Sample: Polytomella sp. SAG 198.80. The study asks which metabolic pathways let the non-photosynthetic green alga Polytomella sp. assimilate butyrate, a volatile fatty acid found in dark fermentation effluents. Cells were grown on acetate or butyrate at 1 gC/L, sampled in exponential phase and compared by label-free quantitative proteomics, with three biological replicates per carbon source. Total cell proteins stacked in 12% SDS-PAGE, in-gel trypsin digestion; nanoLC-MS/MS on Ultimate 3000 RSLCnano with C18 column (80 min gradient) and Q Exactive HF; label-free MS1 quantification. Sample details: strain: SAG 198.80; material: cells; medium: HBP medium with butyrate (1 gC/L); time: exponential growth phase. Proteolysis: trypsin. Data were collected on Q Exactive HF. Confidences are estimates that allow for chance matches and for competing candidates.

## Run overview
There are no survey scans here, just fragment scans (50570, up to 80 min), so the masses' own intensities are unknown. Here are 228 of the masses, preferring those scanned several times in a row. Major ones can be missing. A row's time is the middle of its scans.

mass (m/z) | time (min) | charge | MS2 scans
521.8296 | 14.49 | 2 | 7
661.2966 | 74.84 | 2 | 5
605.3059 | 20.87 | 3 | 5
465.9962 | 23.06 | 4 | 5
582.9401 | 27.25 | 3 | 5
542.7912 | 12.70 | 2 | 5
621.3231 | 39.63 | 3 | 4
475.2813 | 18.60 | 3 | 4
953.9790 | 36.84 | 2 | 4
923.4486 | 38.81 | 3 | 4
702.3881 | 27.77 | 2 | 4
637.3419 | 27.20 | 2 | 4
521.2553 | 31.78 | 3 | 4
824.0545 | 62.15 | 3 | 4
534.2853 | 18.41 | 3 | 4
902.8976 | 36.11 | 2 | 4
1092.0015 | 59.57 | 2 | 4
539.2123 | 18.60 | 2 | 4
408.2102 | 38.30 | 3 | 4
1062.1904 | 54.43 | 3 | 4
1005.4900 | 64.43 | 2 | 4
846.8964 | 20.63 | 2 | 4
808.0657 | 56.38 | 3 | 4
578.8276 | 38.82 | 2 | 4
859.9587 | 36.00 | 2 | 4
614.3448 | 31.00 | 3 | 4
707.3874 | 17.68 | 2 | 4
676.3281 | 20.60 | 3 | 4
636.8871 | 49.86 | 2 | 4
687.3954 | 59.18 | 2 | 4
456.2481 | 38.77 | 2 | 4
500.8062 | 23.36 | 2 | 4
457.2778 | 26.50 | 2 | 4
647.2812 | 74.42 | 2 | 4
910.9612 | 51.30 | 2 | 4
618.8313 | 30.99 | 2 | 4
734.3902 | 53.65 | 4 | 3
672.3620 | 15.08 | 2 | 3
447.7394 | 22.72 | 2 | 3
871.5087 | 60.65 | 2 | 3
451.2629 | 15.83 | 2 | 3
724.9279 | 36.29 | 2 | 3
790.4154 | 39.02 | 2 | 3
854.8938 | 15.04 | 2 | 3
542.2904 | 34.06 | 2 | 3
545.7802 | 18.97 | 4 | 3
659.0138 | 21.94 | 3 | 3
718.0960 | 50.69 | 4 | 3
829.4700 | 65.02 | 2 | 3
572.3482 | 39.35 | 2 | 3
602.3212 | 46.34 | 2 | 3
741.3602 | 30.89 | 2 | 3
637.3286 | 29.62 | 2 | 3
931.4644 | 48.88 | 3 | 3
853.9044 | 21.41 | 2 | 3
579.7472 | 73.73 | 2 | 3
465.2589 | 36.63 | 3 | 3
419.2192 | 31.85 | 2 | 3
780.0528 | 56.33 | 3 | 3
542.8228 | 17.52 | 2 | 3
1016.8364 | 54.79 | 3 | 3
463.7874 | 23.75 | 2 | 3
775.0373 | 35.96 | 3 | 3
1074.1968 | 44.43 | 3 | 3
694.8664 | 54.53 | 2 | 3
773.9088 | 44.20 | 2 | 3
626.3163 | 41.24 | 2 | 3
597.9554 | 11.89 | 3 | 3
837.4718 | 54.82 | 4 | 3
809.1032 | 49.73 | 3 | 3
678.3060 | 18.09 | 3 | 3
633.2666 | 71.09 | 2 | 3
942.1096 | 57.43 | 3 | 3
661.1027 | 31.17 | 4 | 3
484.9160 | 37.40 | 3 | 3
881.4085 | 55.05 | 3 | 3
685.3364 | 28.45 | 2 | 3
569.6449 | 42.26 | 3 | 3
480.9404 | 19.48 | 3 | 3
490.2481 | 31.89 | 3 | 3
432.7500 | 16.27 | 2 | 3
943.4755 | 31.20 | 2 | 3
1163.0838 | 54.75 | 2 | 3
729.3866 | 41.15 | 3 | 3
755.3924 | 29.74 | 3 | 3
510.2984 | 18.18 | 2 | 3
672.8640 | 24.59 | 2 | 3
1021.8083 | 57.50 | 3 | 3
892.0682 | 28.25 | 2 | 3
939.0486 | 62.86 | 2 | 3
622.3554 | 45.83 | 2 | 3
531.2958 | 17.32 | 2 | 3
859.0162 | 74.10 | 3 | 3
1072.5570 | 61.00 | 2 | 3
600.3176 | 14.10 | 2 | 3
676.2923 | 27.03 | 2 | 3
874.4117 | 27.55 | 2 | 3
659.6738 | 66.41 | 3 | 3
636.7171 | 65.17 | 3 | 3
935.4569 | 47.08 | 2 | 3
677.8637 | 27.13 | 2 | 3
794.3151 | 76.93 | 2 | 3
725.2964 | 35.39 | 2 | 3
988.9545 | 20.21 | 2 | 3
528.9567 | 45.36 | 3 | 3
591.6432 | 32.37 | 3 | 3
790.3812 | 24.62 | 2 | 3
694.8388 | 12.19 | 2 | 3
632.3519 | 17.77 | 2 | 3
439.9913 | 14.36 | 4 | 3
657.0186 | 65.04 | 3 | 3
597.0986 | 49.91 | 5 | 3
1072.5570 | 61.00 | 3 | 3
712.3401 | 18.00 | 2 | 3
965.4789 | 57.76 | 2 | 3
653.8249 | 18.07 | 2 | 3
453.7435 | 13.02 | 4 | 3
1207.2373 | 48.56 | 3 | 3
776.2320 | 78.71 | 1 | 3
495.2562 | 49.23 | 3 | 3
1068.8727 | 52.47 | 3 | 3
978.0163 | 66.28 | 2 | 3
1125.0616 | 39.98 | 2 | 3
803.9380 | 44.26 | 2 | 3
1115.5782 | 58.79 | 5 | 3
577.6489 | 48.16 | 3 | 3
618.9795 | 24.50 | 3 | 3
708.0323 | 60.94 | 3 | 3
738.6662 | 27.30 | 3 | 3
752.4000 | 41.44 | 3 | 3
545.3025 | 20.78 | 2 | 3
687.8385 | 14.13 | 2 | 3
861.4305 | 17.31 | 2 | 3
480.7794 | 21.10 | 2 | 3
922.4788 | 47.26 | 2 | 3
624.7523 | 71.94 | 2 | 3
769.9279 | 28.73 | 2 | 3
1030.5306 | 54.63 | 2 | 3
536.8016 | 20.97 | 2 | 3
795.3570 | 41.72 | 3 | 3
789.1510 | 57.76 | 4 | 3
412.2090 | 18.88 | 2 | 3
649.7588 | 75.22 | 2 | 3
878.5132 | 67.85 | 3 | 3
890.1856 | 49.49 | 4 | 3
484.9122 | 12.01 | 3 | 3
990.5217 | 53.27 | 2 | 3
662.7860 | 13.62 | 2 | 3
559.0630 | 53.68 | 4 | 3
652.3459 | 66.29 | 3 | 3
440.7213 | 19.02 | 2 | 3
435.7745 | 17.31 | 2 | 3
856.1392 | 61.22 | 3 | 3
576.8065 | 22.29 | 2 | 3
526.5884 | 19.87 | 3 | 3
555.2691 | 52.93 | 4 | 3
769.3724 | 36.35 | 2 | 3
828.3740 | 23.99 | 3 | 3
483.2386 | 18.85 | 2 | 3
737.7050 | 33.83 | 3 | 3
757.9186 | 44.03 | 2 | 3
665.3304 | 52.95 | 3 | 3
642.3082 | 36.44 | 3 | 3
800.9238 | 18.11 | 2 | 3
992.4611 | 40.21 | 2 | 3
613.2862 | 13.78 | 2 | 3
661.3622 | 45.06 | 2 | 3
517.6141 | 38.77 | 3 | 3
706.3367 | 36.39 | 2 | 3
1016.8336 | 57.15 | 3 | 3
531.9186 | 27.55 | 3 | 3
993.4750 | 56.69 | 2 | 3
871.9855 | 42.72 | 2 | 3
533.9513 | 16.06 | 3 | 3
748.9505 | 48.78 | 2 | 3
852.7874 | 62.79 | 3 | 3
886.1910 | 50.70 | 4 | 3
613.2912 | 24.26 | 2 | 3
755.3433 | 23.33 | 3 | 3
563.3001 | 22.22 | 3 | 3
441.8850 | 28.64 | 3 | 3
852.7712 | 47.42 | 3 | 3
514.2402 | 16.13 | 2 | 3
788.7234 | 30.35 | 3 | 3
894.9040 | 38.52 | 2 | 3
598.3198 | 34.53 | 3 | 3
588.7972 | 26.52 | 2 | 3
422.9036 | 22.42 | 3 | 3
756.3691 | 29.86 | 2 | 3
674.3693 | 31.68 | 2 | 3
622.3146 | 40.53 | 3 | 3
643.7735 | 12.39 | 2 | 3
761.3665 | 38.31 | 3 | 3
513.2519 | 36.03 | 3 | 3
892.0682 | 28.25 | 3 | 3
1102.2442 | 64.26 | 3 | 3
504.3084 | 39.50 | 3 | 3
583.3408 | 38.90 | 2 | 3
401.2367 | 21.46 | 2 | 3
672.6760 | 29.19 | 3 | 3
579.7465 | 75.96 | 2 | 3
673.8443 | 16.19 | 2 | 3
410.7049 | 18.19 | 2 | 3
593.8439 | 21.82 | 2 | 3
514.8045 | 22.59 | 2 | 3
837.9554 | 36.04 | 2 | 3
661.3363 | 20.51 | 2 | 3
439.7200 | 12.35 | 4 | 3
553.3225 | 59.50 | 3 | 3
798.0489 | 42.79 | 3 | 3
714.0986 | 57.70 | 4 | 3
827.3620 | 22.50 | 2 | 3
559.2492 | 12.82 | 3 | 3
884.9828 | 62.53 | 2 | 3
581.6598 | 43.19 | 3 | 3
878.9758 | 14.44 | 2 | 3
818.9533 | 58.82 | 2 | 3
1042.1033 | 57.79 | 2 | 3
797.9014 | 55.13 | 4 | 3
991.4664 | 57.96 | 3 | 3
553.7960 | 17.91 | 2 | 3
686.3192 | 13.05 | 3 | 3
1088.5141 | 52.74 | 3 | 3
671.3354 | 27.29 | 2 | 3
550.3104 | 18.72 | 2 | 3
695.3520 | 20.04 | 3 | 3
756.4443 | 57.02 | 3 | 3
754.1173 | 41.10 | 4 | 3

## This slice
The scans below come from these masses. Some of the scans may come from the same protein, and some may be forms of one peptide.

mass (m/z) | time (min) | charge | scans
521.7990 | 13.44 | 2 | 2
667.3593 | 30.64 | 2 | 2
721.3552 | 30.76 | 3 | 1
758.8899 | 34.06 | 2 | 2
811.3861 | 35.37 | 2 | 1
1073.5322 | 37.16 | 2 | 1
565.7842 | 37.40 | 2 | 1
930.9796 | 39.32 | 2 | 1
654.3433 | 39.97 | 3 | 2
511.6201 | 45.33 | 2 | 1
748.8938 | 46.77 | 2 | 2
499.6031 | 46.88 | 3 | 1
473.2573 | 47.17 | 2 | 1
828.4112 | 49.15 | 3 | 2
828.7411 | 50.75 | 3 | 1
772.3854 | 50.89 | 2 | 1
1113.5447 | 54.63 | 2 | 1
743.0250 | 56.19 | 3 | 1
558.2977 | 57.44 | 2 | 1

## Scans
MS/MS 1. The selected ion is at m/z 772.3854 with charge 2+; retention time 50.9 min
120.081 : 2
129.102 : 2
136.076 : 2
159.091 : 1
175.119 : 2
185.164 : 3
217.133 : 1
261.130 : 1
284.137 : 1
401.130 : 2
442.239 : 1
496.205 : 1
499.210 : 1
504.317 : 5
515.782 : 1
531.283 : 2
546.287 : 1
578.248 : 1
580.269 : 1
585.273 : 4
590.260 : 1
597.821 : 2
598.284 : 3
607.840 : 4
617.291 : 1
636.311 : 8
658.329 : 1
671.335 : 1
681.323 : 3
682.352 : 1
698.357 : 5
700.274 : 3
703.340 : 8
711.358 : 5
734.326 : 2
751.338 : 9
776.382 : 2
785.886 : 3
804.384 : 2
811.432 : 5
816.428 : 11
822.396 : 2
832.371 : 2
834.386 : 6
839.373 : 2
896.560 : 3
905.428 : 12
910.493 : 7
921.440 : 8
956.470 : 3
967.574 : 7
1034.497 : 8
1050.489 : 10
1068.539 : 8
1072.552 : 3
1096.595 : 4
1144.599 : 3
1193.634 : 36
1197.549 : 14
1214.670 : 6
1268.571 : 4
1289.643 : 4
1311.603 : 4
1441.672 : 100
Fragment matches: none made
Putative peptide: no peptide assigned

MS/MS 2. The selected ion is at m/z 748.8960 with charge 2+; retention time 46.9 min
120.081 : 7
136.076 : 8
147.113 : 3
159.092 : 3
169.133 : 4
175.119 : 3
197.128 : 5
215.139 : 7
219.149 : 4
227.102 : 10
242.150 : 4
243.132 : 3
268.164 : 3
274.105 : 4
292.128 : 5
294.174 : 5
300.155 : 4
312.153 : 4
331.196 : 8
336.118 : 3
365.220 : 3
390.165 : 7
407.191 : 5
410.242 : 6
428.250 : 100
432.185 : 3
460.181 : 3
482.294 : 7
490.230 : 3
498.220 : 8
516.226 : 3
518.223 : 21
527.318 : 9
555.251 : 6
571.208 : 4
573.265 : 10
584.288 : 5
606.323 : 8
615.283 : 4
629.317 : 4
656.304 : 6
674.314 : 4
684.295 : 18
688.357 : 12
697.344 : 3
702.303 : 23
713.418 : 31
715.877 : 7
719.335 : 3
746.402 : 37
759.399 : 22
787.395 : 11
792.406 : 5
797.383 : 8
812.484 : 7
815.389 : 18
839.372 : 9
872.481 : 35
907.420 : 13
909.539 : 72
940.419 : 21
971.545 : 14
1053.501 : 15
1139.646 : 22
Fragment matches:
y1	175.119
y6	688.357
y7	759.399
y8	872.481
y9	971.545
y11	1139.646
b2	243.132
a2	215.139
Putative peptide: LEDPAVLAAELAER [90%]
Source protein: Uncharacterized protein (PPAR00522_LOCUS1220, A0A7S0UJY1, Polytomella parva)

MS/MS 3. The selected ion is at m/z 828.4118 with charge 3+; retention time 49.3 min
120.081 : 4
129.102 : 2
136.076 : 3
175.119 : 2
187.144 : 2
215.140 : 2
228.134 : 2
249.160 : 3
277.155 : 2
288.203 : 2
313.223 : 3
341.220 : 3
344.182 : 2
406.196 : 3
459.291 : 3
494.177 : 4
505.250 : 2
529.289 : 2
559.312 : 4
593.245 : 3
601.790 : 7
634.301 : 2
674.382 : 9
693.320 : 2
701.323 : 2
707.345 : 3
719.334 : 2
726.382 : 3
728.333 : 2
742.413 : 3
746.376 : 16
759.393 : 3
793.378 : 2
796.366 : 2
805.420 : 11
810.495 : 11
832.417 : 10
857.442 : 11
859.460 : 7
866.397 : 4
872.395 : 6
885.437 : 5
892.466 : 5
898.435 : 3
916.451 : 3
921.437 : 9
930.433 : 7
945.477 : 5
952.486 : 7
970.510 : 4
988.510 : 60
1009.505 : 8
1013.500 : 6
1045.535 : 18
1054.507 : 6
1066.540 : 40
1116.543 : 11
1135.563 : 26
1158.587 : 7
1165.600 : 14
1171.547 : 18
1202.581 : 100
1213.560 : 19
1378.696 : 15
Fragment matches:
y5	459.291
y7	674.382
y8	805.420
y9	952.486
y10	1009.505
y11	1066.540
y12	1165.600
b8	857.442
b12	1171.547
y1-18	129.102
F immonium	120.081
Putative peptide: EKLVDTNGAGDAFVGGFMSQLAAGK [90%]
Source protein: Adenosine kinase (PPAR00522_LOCUS11291, A0A7S0YGI6, Polytomella parva)
Probably co-isolated: GLGIIPC[Carbamidomethyl]IGETLEQR, 2+, precursor 828.44. Ions: y1 175.119, b3 228.134, b4 341.220, y7 832.417, y10 1202.581

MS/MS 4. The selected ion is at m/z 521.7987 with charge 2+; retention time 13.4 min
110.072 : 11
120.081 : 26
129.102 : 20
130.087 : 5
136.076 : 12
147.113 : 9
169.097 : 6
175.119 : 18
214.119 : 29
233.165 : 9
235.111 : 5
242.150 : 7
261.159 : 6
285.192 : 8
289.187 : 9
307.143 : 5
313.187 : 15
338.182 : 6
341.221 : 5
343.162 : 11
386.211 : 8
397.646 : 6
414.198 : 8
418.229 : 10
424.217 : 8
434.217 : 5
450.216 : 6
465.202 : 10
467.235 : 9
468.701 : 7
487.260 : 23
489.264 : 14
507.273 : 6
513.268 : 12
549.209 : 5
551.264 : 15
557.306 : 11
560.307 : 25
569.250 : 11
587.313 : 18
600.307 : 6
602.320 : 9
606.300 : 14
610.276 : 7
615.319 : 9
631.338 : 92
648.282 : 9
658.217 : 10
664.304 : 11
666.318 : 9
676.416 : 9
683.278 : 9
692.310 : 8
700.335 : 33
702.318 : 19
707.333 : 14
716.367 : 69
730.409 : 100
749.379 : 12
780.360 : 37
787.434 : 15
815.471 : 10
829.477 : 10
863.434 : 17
Fragment matches:
y1	147.113
y3	289.187
y4	418.229
y5	489.264
y6	560.307
y7	631.338
y8	730.409
y9	829.477
b3	214.119
b4	313.187
y1-18	129.102
y1-17	130.087
a4	285.192
internal AAV	242.150
internal AAAE	343.162
Putative peptide: AAAVVAAAEAAK [99%]
Source protein: Ribosome biogenesis protein BMS1/TSR1 C-terminal domain-containing protein (PPAR00522_LOCUS19716, A0A7S0VFX9, Polytomella parva)

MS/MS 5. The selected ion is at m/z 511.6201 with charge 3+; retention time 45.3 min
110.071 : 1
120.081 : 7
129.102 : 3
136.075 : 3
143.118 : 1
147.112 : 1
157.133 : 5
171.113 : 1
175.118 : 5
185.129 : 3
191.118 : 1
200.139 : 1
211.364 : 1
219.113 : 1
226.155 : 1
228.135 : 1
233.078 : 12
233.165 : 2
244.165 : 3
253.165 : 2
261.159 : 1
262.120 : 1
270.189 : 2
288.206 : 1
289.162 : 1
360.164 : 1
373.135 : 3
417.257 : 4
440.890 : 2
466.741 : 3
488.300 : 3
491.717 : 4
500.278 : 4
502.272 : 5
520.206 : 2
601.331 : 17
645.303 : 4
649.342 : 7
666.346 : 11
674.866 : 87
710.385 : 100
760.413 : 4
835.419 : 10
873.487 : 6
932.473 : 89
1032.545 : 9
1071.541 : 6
Fragment matches:
y1	175.118
y2	289.162
y4	502.272
y5	649.342
y6	835.419
y7	932.473
y7^2	466.741
y9^2	601.331
y10^2	674.866
y11^2	710.385
b2	185.129
y8-17	1071.541
y10-17^2	666.346
a2	157.133
internal AF-28	191.118
internal AF	219.113
internal FL-28	233.165
internal FL	261.159
internal FN	262.120
internal FLR	417.257
internal AFLR	488.300
F immonium	120.081
Putative peptide: LAFLRPWFNVNR [99%]
Source protein: Protein TIC 20 (PPAR00522_LOCUS13278, A0A7S0YG26, Polytomella parva)

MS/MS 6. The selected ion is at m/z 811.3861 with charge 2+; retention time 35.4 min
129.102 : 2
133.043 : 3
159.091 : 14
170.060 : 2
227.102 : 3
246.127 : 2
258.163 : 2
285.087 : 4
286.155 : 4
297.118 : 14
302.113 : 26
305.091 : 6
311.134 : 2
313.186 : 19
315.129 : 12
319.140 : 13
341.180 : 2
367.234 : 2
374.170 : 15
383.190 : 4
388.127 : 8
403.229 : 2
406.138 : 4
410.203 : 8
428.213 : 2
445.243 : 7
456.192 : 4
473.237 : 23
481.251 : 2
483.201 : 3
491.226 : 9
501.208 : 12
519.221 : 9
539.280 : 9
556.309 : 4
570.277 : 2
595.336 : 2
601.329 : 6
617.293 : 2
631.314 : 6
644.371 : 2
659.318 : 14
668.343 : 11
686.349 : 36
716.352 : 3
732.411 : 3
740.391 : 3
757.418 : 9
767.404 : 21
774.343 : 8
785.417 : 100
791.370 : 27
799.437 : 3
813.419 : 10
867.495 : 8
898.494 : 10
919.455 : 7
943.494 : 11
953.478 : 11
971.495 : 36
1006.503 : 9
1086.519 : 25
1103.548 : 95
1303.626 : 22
Fragment matches:
y2	319.140
y6	791.370
y8	1006.503
y9	1103.548
b3	305.091
b4	406.138
b5	519.221
b12	1303.626
y2-17	302.113
y6-17	774.343
y9-17	1086.519
b4-18	388.127
b5-18	501.208
a5	491.226
internal PSK	313.186
internal PEF	374.170
internal PEFV	473.237
internal PSKPE	539.280
internal PEFVW	659.318
internal PSKPEF	686.349
C(cam) immonium	133.043
W immonium	159.091
Putative peptide: SGC[Carbamidomethyl]TLPSKPEFVWN [99%]
Source protein: Adenosine kinase (PPAR00522_LOCUS11291, A0A7S0YGI6, Polytomella parva)

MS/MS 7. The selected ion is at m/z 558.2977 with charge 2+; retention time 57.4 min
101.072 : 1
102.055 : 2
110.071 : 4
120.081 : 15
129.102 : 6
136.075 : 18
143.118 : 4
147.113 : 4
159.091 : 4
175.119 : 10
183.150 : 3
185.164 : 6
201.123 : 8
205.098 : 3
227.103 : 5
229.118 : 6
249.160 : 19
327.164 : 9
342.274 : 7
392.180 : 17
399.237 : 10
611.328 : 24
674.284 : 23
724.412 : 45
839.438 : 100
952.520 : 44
Fragment matches:
y1	175.119
y5	611.328
y6	724.412
y7	839.438
y8	952.520
b3	392.180
a2	249.160
internal LD-28	201.123
internal LD	229.118
F immonium	120.081
Y immonium	136.075
Putative peptide: YLDIFAAFR [99%]
Source protein: Uncharacterized protein (PPAR00522_LOCUS1220, A0A7S0UJY1, Polytomella parva)

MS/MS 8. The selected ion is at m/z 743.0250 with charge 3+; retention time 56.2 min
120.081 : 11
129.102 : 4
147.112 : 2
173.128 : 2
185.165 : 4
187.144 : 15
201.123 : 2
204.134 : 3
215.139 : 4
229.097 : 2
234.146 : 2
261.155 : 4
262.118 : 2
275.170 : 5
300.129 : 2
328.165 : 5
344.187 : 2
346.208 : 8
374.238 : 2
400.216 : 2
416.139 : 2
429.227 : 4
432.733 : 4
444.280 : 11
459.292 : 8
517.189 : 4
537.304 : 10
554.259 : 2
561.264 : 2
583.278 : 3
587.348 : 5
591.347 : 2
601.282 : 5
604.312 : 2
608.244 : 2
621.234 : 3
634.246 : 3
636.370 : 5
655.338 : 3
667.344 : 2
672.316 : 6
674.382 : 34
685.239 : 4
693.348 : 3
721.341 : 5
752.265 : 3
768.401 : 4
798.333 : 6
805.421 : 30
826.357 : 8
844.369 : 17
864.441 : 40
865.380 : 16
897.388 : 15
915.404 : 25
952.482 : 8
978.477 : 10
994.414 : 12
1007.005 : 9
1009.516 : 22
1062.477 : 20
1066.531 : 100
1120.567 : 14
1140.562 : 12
Compared with scan 3, the neutral mass is about 256.16 Da lighter. Recurring here: scan 3's y5, y7, y8, y9, y10 and y11. Moved by the same mass: scan 3's b8 to 601.282 (b6 here), b12 to 915.404 (b10 here).
Fragment matches:
y1	147.112
y2	204.134
y3	275.170
y4	346.208
y5	459.292
y6	587.348
y7	674.382
y8	805.421
y9	952.482
y10	1009.516
y11	1066.531
b6	601.282
b7	672.316
b9	844.369
b10	915.404
b11	1062.477
y1-18	129.102
b6-18	583.278
b9-18	826.357
b10-18	897.388
a2	185.165
internal GGF	262.118
internal SQLA	400.216
F immonium	120.081
Putative peptide: LVDTN[Deamidated]GAGDAFVGGFMSQLAAGK [95%]
Source protein: Adenosine kinase (PPAR00522_LOCUS11291, A0A7S0YGI6, Polytomella parva)

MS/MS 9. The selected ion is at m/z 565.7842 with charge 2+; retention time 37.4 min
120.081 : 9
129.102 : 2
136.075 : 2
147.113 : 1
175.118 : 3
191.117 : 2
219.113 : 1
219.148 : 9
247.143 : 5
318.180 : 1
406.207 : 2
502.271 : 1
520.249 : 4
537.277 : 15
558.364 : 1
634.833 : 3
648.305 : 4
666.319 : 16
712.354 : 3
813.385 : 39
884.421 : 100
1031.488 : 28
Fragment matches:
y1	175.118
y4	537.277
y5	666.319
y6	813.385
y7	884.421
y8	1031.488
b2	247.143
b3	318.180
y3-17	406.207
y4-17	520.249
y5-18	648.305
a2	219.148
internal FA-28	191.117
internal FA	219.113
F immonium	120.081
Putative peptide: VFAFENFTR [99%]
Source protein: Ribosome biogenesis protein BMS1/TSR1 C-terminal domain-containing protein (PPAR00522_LOCUS19716, A0A7S0VFX9, Polytomella parva)

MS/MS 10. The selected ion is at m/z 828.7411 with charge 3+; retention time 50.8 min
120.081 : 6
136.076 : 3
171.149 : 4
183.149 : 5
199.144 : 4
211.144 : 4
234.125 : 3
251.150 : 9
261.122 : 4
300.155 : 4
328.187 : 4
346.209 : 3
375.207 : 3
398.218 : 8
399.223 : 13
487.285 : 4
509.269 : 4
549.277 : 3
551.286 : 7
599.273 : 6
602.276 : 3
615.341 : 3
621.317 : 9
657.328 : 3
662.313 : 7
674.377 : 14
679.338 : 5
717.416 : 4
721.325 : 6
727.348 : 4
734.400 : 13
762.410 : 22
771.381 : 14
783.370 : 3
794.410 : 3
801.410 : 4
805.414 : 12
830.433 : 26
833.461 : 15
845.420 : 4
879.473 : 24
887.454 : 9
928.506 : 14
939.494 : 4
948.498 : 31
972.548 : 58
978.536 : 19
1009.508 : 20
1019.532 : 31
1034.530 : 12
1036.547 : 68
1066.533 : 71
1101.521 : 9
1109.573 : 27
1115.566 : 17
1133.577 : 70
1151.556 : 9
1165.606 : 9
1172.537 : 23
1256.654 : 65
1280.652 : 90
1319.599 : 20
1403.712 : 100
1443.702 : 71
Against scan 3, the neutral mass is about 0.99 Da heavier. The peaks in common include that scan's y7, y8, y10, y11 and y12. Shifted by that mass: that scan's b12 to 1172.537.
Fragment matches:
y4	346.209
y7	674.377
y8	805.414
y10	1009.508
y11	1066.533
y12	1165.606
b7	801.410
b11	1101.521
b12	1172.537
b13	1319.599
F immonium	120.081
Putative peptide: EKLVDTN[Deamidated]GAGDAFVGGFMSQLAAGK [80%]
Source protein: Adenosine kinase (PPAR00522_LOCUS11291, A0A7S0YGI6, Polytomella parva), if the peptide is right

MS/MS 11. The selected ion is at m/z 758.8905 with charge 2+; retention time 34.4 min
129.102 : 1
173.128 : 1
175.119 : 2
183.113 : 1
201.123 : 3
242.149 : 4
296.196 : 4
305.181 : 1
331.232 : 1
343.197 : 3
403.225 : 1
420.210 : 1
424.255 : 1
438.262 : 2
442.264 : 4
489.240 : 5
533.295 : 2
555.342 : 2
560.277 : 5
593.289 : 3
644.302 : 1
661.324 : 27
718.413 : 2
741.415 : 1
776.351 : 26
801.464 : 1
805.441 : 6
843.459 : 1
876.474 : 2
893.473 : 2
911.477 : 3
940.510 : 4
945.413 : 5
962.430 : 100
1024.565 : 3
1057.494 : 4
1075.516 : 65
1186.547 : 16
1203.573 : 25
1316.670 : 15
Fragment matches:
y1	175.119
y4	489.240
y5	560.277
y6	661.324
y7	776.351
y8	962.430
y9	1075.516
y10	1203.573
b2	201.123
b4	442.264
y6-17	644.302
y9-18	1057.494
y10-17	1186.547
y10-18^2	593.289
b2-18	183.113
b3-18	296.196
b4-18	424.255
a2	173.128
internal LQ	242.149
internal TLQ	343.197
Putative peptide: VTLQIWDTAGQER [99%]
Source protein: Uncharacterized protein (PPAR00522_LOCUS17207, A0A7S0VBD7, Polytomella parva)

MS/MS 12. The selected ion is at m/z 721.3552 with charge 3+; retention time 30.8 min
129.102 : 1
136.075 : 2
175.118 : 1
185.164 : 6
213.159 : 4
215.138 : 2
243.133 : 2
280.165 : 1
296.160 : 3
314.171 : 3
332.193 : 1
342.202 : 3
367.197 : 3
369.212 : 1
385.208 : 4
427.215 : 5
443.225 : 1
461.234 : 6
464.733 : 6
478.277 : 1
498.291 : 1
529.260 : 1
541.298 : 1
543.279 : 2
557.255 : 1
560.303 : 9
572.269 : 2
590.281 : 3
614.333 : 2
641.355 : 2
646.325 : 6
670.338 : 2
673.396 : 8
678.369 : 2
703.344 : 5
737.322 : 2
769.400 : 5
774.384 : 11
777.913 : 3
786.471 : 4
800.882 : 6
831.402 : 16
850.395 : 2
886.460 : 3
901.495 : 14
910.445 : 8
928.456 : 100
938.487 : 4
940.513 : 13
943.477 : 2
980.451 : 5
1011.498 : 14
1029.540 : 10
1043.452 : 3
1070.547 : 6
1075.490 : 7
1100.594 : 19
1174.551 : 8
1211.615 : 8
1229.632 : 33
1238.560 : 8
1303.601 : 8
Fragment matches:
y1	175.118
y6	646.325
y8	774.384
y9	831.402
y10	928.456
y10^2	464.733
y11	1075.490
y12	1238.560
b2	243.133
b3	314.171
b4	385.208
b5	498.291
y10-18	910.445
y11-64	1011.498
y12-64	1174.551
y13-64	1303.601
b3-18	296.160
b4-18	367.197
a2	215.138
internal PTVE	427.215
internal PTVEY	590.281
Y immonium	136.075
Putative peptide: ELAALPTVEYM[Oxidation]PGGAGQNTAR [98%]
Source protein: Adenosine kinase (PPAR00522_LOCUS11291, A0A7S0YGI6, Polytomella parva)

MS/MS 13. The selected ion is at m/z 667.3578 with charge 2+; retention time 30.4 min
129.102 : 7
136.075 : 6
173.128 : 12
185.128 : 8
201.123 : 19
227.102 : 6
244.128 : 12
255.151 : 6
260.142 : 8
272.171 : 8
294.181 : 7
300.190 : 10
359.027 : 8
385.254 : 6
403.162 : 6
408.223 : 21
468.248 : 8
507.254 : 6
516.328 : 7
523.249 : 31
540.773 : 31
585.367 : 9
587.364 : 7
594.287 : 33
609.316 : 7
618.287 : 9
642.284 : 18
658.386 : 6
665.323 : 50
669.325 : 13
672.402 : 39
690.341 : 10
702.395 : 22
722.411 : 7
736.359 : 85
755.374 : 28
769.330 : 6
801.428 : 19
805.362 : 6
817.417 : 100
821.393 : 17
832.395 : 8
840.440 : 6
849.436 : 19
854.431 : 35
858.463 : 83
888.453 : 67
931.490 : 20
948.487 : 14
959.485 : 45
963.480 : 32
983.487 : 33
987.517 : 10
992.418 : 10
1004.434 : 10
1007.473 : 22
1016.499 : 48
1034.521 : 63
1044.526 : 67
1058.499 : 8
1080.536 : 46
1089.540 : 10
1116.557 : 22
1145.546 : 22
Fragment matches:
y2	294.181
y3	408.223
y4	523.249
y5	594.287
y6	665.323
y7	736.359
y8	849.436
y9	963.480
y10	1034.521
b2	201.123
b3	300.190
y1-18	129.102
y11-17	1116.557
b5-17	468.248
b8-18	722.411
a2	173.128
Putative peptide: SLVANLAAAN[Deamidated]NFK [95%]
Source protein: Adenosine kinase (PPAR00522_LOCUS11291, A0A7S0YGI6, Polytomella parva)

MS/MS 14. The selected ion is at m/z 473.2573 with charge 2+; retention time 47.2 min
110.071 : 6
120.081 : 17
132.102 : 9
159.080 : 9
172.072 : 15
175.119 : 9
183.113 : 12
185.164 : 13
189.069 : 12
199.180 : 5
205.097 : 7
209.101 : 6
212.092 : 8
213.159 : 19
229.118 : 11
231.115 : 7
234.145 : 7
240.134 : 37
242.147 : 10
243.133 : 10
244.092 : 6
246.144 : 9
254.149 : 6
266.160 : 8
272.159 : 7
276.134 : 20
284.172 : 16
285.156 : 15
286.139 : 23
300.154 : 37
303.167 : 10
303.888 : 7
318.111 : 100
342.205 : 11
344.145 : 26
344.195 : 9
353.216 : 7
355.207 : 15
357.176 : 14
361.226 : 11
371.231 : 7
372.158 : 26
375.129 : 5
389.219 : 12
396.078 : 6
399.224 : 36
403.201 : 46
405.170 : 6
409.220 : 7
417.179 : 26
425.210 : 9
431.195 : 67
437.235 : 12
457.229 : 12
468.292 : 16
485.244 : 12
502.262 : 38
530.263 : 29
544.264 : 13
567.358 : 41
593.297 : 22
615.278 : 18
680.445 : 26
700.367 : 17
Fragment matches: none made
Putative peptide: unassigned

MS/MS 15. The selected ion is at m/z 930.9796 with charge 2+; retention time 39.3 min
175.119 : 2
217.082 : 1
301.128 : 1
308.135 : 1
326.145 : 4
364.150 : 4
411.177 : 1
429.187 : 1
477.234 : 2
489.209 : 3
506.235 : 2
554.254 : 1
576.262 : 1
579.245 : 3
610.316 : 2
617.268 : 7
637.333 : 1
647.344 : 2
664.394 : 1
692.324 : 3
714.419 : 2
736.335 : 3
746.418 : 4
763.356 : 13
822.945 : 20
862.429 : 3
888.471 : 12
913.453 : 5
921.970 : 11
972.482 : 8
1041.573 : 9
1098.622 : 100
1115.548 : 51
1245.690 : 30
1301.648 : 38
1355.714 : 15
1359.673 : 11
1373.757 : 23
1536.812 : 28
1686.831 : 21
Fragment matches:
y1	175.119
y9	1115.548
y13^2	822.945
b2	217.082
b3	364.150
b4	477.234
b6	746.418
b11	1359.673
precursor-18^2	921.970
Putative peptide: SEFLLRPENWSVVER [90%]
Source protein: Adenosine kinase (PPAR00522_LOCUS11291, A0A7S0YGI6, Polytomella parva)

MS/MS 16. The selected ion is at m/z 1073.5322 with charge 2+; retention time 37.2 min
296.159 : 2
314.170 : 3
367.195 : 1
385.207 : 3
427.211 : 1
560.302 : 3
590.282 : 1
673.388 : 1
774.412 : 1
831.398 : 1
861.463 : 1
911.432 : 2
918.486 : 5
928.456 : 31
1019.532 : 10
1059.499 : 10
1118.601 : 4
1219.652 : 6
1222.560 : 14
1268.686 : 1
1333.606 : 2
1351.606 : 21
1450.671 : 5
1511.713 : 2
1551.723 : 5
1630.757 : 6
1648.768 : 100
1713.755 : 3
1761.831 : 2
Relative to scan 12, this peptide measures about 15.99 Da lighter. Shared peaks include scan 12's b3, b4, y9 and y10. Moved by the same mass: that scan's y11 to 1059.499, y12 to 1222.560.
Fragment matches:
y9	831.398
y10	928.456
y11	1059.499
y12	1222.560
y13	1351.606
y14	1450.671
y15	1551.723
y16	1648.768
b3	314.170
b4	385.207
y10-17	911.432
y16-18	1630.757
b3-18	296.159
b4-18	367.195
internal PTVEY	590.282
Putative peptide: ELAALPTVEYMPGGAGQNTAR [99%]
Source protein: Adenosine kinase (PPAR00522_LOCUS11291, A0A7S0YGI6, Polytomella parva)

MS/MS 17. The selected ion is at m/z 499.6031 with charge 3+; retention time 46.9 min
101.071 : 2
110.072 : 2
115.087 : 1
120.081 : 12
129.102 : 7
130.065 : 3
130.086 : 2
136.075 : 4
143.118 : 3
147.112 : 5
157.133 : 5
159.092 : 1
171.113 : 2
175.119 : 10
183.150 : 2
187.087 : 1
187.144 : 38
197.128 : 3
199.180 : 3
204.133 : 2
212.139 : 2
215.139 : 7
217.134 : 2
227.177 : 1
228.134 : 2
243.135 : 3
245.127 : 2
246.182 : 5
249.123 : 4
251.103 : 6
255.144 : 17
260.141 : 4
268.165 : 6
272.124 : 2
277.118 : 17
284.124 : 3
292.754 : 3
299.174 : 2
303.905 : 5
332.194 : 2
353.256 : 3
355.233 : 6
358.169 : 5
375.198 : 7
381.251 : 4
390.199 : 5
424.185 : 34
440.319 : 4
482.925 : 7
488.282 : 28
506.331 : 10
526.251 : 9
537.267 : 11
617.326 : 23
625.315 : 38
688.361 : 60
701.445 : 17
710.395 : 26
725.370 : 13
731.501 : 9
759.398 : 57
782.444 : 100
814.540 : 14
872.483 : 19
The same neutral mass as scan 2, in a different charge state and at about the same time. Shared peaks include scan 2's b2, y1, y6, y7 and y8.
Fragment matches:
y1	175.119
y3	375.198
y4	488.282
y5	617.326
y6	688.361
y7	759.398
y8	872.483
b2	243.135
b5	526.251
b6	625.315
y3-17	358.169
a2	215.139
internal PAV	268.165
internal AAE	272.124
internal DPA	284.124
internal AVLA	355.233
internal PAVL	381.251
Putative peptide: LEDPAVLAAELAER [99%]
Source protein: Uncharacterized protein (PPAR00522_LOCUS1220, A0A7S0UJY1, Polytomella parva)

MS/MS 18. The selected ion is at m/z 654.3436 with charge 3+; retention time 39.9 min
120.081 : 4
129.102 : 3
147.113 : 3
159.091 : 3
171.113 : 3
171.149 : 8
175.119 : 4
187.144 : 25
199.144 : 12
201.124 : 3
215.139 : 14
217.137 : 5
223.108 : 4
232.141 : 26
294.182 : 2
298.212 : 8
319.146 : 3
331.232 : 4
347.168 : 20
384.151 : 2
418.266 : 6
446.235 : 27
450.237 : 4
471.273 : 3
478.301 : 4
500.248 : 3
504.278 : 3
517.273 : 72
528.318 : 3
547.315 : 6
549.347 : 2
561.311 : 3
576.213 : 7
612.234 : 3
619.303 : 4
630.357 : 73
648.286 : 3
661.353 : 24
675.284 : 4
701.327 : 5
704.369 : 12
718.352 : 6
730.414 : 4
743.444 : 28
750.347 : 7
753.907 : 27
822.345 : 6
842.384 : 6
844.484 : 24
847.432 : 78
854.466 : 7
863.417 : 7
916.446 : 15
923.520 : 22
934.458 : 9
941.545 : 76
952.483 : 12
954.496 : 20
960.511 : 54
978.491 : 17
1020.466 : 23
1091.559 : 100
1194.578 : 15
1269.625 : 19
Fragment matches:
y1	175.119
y2	232.141
y3	347.168
y4	446.235
y5	517.273
y6	630.357
y7	743.444
y8	844.484
y9	941.545
y9^2	471.273
b2	199.144
b3	298.212
y5-17	500.248
y12-18	1269.625
b5-18	528.318
a2	171.149
internal AV	171.113
internal TL-28	187.144
internal TL	215.139
F immonium	120.081
Putative peptide: VVVFTQGC[Carbamidomethyl]EPTLIAVN[Deamidated]GR [99%]
Source protein: Adenosine kinase (PPAR00522_LOCUS11291, A0A7S0YGI6, Polytomella parva)

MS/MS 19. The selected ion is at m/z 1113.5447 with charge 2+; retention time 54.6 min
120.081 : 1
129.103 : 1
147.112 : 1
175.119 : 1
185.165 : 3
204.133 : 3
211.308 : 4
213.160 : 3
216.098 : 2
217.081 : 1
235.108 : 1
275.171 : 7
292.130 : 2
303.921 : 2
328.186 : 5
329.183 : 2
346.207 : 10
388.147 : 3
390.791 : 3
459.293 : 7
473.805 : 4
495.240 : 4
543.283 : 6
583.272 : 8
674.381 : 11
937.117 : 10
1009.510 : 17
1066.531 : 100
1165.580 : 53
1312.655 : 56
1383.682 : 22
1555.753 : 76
Relative to scan 8, the neutral mass is about 0.98 Da lighter. Shared peaks include scan 8's y1, y2, y3, y4, y5, y7, y10 and y11.
Fragment matches:
y1	147.112
y2	204.133
y3	275.171
y4	346.207
y5	459.293
y7	674.381
y10	1009.510
y11	1066.531
y13	1312.655
y16	1555.753
b2	213.160
b3	328.186
y1-18	129.103
y4-17	329.183
b6-17	583.272
a2	185.165
internal TN	216.098
internal DT	217.081
internal DTNG	388.147
F immonium	120.081
Putative peptide: LVDTNGAGDAFVGGFMSQLAAGK [99%]
Source protein: Adenosine kinase (PPAR00522_LOCUS11291, A0A7S0YGI6, Polytomella parva)

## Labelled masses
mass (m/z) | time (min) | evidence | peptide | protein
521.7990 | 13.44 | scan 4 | AAAVVAAAEAAK | Ribosome biogenesis protein BMS1/TSR1 C-terminal domain-containing protein (A0A7S0VFX9)
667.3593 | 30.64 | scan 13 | SLVANLAAAN[Deamidated]NFK | Adenosine kinase (A0A7S0YGI6)
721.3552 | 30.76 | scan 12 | ELAALPTVEYM[Oxidation]PGGAGQNTAR | Adenosine kinase (A0A7S0YGI6)
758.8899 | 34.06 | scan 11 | VTLQIWDTAGQER | Uncharacterized protein (A0A7S0VBD7)
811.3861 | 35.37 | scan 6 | SGC[Carbamidomethyl]TLPSKPEFVWN | Adenosine kinase (A0A7S0YGI6)
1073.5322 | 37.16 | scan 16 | ELAALPTVEYMPGGAGQNTAR | Adenosine kinase (A0A7S0YGI6)
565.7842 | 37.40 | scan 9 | VFAFENFTR | Ribosome biogenesis protein BMS1/TSR1 C-terminal domain-containing protein (A0A7S0VFX9)
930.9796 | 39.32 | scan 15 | SEFLLRPENWSVVER | Adenosine kinase (A0A7S0YGI6)
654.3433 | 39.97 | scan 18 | VVVFTQGC[Carbamidomethyl]EPTLIAVN[Deamidated]GR | Adenosine kinase (A0A7S0YGI6)
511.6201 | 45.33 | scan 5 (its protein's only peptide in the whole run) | LAFLRPWFNVNR | Protein TIC 20 (A0A7S0YG26) (rests on one peptide)
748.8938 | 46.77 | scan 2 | LEDPAVLAAELAER | Uncharacterized protein (A0A7S0UJY1)
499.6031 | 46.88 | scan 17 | LEDPAVLAAELAER | Uncharacterized protein (A0A7S0UJY1)
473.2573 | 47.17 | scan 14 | no label | -
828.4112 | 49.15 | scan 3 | EKLVDTNGAGDAFVGGFMSQLAAGK | Adenosine kinase (A0A7S0YGI6)
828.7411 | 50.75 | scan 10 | EKLVDTN[Deamidated]GAGDAFVGGFMSQLAAGK (uncertain) | Adenosine kinase (A0A7S0YGI6), if the peptide is right
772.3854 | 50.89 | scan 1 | no label | -
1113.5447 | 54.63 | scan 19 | LVDTNGAGDAFVGGFMSQLAAGK | Adenosine kinase (A0A7S0YGI6)
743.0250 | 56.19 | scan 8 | LVDTN[Deamidated]GAGDAFVGGFMSQLAAGK | Adenosine kinase (A0A7S0YGI6)
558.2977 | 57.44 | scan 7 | YLDIFAAFR | Uncharacterized protein (A0A7S0UJY1)

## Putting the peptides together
- Scans 2, 7 and 17: 2 peptides of Uncharacterized protein (PPAR00522_LOCUS1220, A0A7S0UJY1, Polytomella parva). These scans cover residues 4-12 and 59-72 of its 187 residues.
- Scans 3, 6, 8, 12, 13, 15, 16, 18 and 19: 7 peptides of Adenosine kinase (PPAR00522_LOCUS11291, A0A7S0YGI6, Polytomella parva). These scans cover residues 53-73, 134-161, 263-280, 292-316 and 336-349 of its 349 residues. Scan 10 may belong here too.
- Scans 4 and 9: 2 peptides of Ribosome biogenesis protein BMS1/TSR1 C-terminal domain-containing protein (PPAR00522_LOCUS19716, A0A7S0VFX9, Polytomella parva). These scans cover residues 27-38 and 195-203 of its 529 residues.